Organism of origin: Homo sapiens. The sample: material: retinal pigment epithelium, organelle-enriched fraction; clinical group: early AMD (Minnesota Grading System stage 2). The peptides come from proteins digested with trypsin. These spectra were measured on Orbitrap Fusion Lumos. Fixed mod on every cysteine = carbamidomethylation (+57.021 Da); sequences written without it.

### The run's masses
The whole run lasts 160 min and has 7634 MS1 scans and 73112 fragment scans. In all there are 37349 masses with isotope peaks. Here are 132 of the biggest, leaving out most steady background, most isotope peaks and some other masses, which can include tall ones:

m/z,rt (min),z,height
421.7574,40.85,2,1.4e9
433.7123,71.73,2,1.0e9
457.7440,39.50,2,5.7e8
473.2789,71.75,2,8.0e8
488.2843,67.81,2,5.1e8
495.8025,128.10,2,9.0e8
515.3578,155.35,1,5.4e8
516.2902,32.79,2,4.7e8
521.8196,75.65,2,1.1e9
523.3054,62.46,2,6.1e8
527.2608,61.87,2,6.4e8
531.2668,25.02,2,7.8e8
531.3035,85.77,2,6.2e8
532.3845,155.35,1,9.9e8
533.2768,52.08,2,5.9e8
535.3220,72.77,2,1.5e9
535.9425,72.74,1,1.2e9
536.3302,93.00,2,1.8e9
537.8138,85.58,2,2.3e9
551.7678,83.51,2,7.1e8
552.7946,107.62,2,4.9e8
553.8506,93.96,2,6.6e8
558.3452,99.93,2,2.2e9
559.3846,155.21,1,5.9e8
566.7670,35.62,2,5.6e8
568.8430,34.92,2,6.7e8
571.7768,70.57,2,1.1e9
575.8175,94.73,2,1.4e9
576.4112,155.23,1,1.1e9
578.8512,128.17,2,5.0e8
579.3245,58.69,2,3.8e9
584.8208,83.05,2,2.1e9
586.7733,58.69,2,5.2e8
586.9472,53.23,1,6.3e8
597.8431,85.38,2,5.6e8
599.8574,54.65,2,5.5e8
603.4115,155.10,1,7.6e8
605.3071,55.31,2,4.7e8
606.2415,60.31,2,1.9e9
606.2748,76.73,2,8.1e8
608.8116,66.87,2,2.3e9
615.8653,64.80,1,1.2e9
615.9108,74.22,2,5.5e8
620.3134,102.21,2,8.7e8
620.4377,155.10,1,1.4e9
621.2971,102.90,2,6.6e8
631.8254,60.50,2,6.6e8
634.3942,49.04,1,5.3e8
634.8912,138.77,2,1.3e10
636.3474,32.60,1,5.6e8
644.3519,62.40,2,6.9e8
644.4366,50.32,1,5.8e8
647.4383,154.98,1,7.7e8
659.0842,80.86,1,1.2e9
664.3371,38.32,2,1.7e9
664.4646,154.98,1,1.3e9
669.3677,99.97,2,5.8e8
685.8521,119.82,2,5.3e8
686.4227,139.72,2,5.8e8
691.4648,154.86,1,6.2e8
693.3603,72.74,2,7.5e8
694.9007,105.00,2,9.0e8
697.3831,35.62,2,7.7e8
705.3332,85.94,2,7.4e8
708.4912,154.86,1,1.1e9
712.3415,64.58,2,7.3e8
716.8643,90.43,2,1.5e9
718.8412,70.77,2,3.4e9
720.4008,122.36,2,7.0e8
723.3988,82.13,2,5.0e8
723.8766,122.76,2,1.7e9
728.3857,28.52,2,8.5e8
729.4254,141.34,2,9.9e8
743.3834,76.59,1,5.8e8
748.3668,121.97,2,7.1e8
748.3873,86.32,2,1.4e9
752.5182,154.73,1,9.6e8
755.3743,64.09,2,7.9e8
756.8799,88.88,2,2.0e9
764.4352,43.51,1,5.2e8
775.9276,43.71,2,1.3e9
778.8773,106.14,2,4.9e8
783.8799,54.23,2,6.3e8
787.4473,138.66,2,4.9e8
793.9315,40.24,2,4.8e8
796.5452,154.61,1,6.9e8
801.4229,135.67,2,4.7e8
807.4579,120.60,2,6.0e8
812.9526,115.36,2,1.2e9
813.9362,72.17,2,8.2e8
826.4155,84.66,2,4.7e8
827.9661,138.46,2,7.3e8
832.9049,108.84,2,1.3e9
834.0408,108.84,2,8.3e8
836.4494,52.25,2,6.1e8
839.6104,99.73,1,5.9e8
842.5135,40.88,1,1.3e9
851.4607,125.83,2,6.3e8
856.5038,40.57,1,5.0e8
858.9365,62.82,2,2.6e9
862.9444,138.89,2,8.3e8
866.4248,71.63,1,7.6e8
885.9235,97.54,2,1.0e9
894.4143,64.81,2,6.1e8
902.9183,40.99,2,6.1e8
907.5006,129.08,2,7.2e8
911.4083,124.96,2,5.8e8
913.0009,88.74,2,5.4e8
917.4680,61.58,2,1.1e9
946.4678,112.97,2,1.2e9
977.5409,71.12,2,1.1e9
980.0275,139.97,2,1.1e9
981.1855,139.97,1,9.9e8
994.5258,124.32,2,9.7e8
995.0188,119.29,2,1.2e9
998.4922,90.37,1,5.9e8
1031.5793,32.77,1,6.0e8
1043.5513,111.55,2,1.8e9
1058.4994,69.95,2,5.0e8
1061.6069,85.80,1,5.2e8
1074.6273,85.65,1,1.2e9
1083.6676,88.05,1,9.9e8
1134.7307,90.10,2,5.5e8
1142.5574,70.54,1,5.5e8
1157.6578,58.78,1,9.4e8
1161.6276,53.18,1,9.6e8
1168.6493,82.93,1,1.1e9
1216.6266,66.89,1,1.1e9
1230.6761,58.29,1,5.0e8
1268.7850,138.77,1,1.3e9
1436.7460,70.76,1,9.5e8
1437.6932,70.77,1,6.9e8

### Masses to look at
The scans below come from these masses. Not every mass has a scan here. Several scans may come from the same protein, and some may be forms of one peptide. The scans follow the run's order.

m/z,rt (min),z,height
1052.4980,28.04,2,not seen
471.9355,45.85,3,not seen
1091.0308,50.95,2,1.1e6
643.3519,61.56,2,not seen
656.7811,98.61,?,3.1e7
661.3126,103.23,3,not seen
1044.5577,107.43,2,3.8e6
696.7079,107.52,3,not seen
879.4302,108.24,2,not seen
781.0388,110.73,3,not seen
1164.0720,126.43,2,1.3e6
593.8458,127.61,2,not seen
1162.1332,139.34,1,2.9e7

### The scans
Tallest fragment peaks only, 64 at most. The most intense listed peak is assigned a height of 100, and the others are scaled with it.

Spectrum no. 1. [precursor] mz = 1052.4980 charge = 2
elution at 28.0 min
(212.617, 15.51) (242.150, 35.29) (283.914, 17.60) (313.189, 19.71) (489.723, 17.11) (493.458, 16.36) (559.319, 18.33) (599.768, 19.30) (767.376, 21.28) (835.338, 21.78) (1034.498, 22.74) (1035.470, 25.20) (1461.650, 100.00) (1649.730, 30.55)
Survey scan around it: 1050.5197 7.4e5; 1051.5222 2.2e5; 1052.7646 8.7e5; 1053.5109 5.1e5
Top candidate: IQAAASTPTNATAASDANTGDR - tentative, 60%
Protein: Glycogen synthase kinase-3 beta (GSK3B, P49841), if the peptide is right
Peak assignments:
ion	m/z
y8	835.338
y15	1461.650
y17	1649.730
b2	242.150
b3	313.189

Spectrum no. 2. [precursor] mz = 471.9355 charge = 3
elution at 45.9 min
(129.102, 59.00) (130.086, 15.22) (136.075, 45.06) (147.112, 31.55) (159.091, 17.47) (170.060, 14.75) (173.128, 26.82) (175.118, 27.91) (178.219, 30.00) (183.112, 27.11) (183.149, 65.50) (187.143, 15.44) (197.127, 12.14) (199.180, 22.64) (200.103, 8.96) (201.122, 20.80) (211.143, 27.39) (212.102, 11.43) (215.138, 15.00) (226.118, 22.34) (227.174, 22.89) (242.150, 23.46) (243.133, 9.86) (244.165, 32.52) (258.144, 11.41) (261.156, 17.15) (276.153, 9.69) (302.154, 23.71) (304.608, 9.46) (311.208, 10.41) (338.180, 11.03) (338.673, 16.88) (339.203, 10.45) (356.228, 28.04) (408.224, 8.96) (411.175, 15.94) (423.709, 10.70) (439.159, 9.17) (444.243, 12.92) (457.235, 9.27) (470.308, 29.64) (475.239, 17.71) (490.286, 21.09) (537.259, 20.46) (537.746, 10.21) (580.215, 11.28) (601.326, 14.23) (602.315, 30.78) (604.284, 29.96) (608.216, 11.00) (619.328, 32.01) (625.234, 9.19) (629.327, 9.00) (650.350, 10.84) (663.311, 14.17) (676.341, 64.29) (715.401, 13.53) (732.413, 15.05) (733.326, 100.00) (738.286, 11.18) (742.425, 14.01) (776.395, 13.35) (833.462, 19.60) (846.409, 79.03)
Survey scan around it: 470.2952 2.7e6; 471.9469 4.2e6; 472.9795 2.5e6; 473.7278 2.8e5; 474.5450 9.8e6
Top candidate: KINPQTLETLEK - confident, 99%
Protein: Beta,beta-carotene 15,15'-dioxygenase (BCO1, Q9HAY6)
Peak assignments:
ion	m/z
y1	147.112
y2	276.153
y4	490.286
y5	619.328
y6	732.413
y7	833.462
b3	356.228
y1-H2O	129.102
y1-NH3	130.086
y2-H2O	258.144
y7-H2O++	408.224
b3-NH3	339.203

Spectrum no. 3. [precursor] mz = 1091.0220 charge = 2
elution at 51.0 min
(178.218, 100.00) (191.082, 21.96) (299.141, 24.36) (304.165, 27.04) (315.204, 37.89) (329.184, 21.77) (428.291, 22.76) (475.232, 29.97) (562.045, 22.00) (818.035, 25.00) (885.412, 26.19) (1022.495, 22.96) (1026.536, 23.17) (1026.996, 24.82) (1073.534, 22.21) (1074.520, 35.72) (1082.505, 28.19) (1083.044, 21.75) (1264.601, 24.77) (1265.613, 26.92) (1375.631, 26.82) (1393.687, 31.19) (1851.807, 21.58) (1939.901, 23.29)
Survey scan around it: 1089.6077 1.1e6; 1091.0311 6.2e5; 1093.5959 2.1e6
Top candidate: ISQMTNLQELHLCHCPAK as its M+1 isotope - fairly confident, 90%
Protein: Volume-regulated anion channel subunit LRRC8D (LRRC8D, Q7L1W4)
Peak assignments:
ion	m/z
y3	315.204
y4	475.232
y7	885.412
y10	1264.601
b3	329.184
y11-NH3	1375.631
y10 iso1	1265.613

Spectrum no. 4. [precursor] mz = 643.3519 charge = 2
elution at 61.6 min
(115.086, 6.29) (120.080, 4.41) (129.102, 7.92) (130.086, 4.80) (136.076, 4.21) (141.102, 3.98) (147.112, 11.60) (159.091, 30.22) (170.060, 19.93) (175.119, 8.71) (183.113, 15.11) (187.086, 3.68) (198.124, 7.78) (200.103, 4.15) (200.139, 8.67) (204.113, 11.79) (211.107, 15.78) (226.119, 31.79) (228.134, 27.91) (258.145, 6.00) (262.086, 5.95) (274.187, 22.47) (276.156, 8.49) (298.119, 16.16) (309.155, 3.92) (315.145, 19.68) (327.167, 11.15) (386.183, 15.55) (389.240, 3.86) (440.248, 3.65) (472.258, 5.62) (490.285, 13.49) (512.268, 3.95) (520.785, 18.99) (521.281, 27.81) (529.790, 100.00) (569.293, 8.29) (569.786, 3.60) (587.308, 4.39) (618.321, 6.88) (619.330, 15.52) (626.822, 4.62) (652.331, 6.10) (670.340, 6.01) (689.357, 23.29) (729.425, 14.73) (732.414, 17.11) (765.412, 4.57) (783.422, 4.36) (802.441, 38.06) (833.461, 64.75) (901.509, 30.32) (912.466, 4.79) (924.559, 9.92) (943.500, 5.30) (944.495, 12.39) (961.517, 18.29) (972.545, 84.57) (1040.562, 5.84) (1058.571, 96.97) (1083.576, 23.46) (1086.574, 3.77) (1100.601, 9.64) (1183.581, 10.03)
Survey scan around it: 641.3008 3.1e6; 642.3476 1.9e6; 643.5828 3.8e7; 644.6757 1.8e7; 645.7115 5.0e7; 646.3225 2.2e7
Compared with scan 2, the neutral mass is about 128.10 Da lighter. Shared peaks include that scan's y1, y2, y4, y5, y6 and y7. Shifted by that mass: that scan's b3 to 228.134 (b2 here).
Top candidate: INPQTLETLEK - confident, 99%
Protein: Beta,beta-carotene 15,15'-dioxygenase (BCO1, Q9HAY6)
Peak assignments:
ion	m/z
y1	147.112
y2	276.156
y3	389.240
y4	490.285
y5	619.330
y6	732.414
y7	833.461
y8	961.517
y9	1058.571
y9++	529.790
b2	228.134
y1-H2O	129.102
y1-NH3	130.086
y2-H2O	258.145
y8-H2O	943.500
y8-NH3	944.495
y8-H2O++	472.258
y9-H2O	1040.562
y9-H2O++	520.785
y9-NH3++	521.281
b2-NH3	211.107
a2	200.139
internal PQ-CO	198.124
internal PQ	226.119
internal PQT-H2O	309.155
internal PQT	327.167
internal PQTL	440.248
internal PQTLE	569.293
internal PQTLET	670.340

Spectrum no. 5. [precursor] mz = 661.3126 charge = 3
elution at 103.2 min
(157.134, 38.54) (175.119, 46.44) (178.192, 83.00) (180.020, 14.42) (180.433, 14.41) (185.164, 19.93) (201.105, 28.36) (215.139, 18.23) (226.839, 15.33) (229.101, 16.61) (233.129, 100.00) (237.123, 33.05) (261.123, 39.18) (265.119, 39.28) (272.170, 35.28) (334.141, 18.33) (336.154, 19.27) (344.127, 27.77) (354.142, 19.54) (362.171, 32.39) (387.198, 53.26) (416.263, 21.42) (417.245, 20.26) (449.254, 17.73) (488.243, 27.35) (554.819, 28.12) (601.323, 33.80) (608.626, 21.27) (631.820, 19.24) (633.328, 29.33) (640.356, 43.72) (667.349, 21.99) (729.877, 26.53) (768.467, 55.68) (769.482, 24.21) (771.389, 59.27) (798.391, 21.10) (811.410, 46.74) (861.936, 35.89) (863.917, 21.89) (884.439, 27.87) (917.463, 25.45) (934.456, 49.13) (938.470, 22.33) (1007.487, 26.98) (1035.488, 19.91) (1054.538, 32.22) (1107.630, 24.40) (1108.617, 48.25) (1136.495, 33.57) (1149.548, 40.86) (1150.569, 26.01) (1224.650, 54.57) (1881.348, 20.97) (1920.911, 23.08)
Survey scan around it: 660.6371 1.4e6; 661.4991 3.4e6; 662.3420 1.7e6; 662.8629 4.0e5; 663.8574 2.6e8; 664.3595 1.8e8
Top candidate: SAPMDFALNTYMSHAGIR - confident, 99%
Protein: Rho guanine nucleotide exchange factor 11 (ARHGEF11, O15085)
Peak assignments:
ion	m/z
y1	175.119
y4	416.263
y6	640.356
y7	771.389
y8	934.456
y9	1035.488
y10	1149.548
y11++	631.820
y12++	667.349
y14++	798.391
y15++	863.917
y16+++	608.626
internal DFA	334.141
internal PMD	344.127

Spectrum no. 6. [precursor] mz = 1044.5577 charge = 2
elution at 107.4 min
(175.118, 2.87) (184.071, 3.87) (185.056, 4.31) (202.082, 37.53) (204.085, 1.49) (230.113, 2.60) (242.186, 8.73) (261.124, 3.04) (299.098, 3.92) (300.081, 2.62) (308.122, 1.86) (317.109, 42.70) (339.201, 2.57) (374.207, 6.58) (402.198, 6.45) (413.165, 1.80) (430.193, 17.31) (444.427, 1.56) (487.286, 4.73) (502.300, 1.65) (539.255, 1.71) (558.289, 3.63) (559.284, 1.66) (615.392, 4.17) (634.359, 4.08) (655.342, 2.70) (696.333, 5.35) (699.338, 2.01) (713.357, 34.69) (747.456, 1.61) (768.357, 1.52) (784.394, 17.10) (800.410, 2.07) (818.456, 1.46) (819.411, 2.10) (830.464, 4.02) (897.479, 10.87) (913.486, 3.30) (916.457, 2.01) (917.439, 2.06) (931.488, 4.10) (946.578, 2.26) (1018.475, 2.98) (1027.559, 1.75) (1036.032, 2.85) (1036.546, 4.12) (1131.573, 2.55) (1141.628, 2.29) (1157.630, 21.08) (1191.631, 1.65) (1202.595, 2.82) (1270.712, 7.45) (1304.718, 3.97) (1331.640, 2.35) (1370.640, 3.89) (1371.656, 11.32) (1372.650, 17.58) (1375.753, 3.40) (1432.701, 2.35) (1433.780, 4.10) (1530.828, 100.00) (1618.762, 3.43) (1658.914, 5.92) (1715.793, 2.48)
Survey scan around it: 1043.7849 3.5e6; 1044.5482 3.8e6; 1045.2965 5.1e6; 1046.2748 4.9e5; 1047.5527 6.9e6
Top candidate: NSDLKPYIIFIAPPSQER - confident, 99%
Protein: Protein PALS1 (PALS1, Q8N3R9)
Peak assignments:
ion	m/z
y1	175.118
y6	713.357
y7	784.394
y8	897.479
y10	1157.630
y11	1270.712
y12	1433.780
y13	1530.828
y14	1658.914
b2	202.082
b3	317.109
b4	430.193
b5	558.289
b6	655.342
b8	931.488
b10	1191.631
b11	1304.718
b12	1375.753
y6-NH3	696.333
b2-H2O	184.071
b2-NH3	185.056
b3-H2O	299.098
b3-NH3	300.081
b4-NH3	413.165
b8-H2O	913.486
a4	402.198
precursor-NH3++	1036.032
internal LK	242.186
internal PY	261.124
internal PYI	374.207
internal LKPY	502.300
internal PYIIF	634.359

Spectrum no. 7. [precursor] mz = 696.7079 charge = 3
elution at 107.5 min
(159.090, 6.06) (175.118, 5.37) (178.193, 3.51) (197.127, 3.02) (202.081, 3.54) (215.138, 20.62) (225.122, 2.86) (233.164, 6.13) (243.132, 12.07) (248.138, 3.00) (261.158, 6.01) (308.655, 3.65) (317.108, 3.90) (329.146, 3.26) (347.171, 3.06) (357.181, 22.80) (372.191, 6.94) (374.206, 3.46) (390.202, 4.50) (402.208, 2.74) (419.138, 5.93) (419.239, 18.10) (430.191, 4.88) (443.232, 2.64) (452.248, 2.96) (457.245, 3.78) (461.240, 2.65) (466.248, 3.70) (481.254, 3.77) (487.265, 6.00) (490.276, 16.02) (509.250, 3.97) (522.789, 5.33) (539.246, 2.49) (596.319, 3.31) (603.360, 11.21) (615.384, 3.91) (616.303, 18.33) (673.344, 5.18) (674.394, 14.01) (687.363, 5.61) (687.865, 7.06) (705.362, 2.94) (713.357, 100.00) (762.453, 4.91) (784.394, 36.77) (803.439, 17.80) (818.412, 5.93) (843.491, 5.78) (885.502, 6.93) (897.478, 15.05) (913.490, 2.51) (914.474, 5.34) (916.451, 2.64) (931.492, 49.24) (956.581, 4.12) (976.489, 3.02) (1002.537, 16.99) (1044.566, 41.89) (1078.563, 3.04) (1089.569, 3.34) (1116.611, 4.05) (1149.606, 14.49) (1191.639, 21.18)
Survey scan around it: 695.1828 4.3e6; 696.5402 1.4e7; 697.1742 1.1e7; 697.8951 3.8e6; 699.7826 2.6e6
Same neutral mass as scan 6, at another charge and at about the same time. Recurring here: that scan's b3, b4, b8, b10, y1, y6, y7 and y8.
Top candidate: NSDLKPYIIFIAPPSQER - confident, 99%
Protein: Protein PALS1 (PALS1, Q8N3R9)
Peak assignments:
ion	m/z
y1	175.118
y5	616.303
y5++	308.655
y6	713.357
y6++	357.181
y7	784.394
y8	897.478
b2	202.081
b3	317.108
b4	430.191
b7	818.412
b8	931.492
b8++	466.248
b9	1044.566
b9++	522.789
b10	1191.639
b10++	596.319
b8-H2O++	457.245
internal IF-CO	233.164
internal IF	261.158
internal PYI	374.206
internal PPSQE	539.246

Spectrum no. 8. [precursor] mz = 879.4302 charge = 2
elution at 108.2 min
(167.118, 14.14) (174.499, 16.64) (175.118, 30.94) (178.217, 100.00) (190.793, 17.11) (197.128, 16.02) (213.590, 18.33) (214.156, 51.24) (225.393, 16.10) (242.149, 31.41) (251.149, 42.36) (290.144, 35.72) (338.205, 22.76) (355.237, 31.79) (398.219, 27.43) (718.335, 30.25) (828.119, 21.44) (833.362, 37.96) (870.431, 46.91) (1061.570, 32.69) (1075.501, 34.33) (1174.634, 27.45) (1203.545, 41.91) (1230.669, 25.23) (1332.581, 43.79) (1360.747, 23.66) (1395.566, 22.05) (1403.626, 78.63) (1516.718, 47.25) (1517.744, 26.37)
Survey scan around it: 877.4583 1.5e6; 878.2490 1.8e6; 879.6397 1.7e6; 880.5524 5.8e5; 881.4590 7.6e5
Top candidate: QLLAEQELDELADDR - confident, 99%
Protein: a variant or close relative of Syntaxin-16 (STX16, O14662)
Peak assignments:
ion	m/z
y1	175.118
y2	290.144
y6	718.335
y7	833.362
y9	1075.501
y10	1203.545
y11	1332.581
y12	1403.626
y13	1516.718
b2	242.149
b3	355.237
b3-NH3	338.205
a2	214.156
precursor-H2O++	870.431

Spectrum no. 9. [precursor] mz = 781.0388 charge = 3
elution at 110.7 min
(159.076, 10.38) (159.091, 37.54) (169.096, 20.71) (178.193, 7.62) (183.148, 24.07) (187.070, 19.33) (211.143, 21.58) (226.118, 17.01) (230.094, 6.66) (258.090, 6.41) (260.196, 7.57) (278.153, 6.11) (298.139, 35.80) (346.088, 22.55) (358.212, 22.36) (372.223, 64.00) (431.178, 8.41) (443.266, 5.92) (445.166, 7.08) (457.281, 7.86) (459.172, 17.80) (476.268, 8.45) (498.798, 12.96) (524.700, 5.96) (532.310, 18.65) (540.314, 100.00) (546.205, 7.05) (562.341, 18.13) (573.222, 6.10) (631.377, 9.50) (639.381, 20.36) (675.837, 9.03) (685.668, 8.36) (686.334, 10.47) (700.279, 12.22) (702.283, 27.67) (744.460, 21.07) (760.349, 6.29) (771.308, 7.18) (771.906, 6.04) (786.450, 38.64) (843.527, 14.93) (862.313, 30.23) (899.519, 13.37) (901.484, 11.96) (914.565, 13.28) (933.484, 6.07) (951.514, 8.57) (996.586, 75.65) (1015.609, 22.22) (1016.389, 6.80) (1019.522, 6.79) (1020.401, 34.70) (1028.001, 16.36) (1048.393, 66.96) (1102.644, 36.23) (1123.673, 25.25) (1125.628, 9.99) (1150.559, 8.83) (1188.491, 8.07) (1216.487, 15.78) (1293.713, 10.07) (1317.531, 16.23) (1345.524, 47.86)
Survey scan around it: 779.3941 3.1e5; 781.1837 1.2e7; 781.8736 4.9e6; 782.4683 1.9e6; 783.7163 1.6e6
Top candidate: WREDDCWPAEPLFVPAPGAK - confident, 99%
Protein: Beta,beta-carotene 15,15'-dioxygenase (BCO1, Q9HAY6)
Peak assignments:
ion	m/z
y4	372.223
y6	540.314
y7	639.381
y8	786.450
y10	996.586
y10++	498.798
y11	1125.628
y13	1293.713
b5	702.283
b6	862.313
b7	1048.393
b7++	524.700
b8++	573.222
b9	1216.487
b10	1345.524
a7	1020.401
a9	1188.491
a10	1317.531
internal PA	169.096
internal PL-CO	183.148
internal PL	211.143
internal APG	226.118
internal PAE	298.139
internal PLF	358.212
internal PLFV	457.281
immonium W	159.091

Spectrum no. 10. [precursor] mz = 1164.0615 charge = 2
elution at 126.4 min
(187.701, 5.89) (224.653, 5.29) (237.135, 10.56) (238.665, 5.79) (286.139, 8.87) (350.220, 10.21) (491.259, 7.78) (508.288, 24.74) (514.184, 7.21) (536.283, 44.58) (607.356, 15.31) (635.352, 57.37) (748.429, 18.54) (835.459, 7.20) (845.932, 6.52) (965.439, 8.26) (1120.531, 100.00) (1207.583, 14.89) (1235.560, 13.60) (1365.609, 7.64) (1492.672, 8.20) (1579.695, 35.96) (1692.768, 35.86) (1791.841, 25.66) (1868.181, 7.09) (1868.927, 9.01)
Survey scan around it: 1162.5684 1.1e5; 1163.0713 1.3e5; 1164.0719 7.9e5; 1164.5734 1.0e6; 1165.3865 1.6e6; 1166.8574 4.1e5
Top candidate: GDILHVISQEDPNWWQAYR - fairly confident, 90%
Protein: Protein PALS1 (PALS1, Q8N3R9)
Peak assignments:
ion	m/z
y8	1120.531
y9	1235.560
y11	1492.672
y12	1579.695
y13	1692.768
y14	1791.841
b3	286.139
b5	536.283
b6	635.352
b7	748.429
b8	835.459
b11	1207.583
a5	508.288
a6	607.356
internal HV	237.135
internal LHV	350.220

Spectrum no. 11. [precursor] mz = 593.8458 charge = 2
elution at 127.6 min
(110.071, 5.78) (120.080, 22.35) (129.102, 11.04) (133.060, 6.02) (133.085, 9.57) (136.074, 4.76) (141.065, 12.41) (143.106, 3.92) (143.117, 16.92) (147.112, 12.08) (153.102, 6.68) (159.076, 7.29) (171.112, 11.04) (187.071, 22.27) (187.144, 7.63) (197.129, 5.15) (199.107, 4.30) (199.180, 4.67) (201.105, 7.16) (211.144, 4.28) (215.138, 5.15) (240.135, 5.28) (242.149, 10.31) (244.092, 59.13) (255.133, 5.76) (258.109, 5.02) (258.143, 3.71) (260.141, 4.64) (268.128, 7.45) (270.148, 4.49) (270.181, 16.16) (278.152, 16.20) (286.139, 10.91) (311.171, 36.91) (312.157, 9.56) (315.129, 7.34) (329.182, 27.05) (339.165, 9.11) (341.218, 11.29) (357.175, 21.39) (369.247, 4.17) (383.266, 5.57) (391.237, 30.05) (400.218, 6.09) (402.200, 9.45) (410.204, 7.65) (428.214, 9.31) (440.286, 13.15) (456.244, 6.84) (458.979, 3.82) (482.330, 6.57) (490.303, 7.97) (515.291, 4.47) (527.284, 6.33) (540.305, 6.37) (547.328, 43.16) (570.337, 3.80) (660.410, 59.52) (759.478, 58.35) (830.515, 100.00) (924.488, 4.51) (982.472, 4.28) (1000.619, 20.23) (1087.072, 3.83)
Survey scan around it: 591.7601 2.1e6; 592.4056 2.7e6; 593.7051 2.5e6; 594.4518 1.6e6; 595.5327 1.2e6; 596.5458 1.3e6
Top candidate: ADGLAVIGVLMK - confident, 99%
Protein: Carbonic anhydrase 1 (CA1, P00915)
Peak assignments:
ion	m/z
y1	147.112
y2	278.152
y3	391.237
y4	490.303
y5	547.328
y6	660.410
y7	759.478
y8	830.515
y10	1000.619
b2	187.071
b3	244.092
b4	357.175
b5	428.214
b6	527.284
y1-H2O	129.102
y2-H2O	260.141
b4-H2O	339.165
b5-H2O	410.204
a2	159.076
a4	329.182
a5	400.218
internal GL-CO	143.117
internal GL	171.112
internal GLA	242.149
internal VIG	270.181
internal DGL	286.139
internal GLAV	341.218
internal VIGV	369.247
internal IGVL	383.266

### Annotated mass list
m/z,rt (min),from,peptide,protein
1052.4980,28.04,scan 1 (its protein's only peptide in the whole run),IQAAASTPTNATAASDANTGDR (uncertain),"GSK3B, if the peptide is right (rests on one peptide)"
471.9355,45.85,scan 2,KINPQTLETLEK,BCO1
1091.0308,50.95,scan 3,ISQMTNLQELHLCHCPAK as its M+1 isotope,LRRC8D
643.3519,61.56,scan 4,INPQTLETLEK,BCO1
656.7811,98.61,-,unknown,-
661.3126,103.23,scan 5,SAPMDFALNTYMSHAGIR,ARHGEF11
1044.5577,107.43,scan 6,NSDLKPYIIFIAPPSQER,PALS1
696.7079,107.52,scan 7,NSDLKPYIIFIAPPSQER,PALS1
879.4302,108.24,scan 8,QLLAEQELDELADDR,a variant or close relative of STX16
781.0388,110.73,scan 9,WREDDCWPAEPLFVPAPGAK,BCO1
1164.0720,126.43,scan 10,GDILHVISQEDPNWWQAYR,PALS1
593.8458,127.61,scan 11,ADGLAVIGVLMK,CA1
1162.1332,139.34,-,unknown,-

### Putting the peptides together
- Scans 2, 4 and 9: 3 peptides of Beta,beta-carotene 15,15'-dioxygenase (BCO1, Q9HAY6). These scans cover residues 146-157 and 448-467 of its 547 residues.
- Scans 6, 7 and 10: 2 peptides of Protein PALS1 (PALS1, Q8N3R9). These scans cover residues 376-394 and 587-604 of its 675 residues.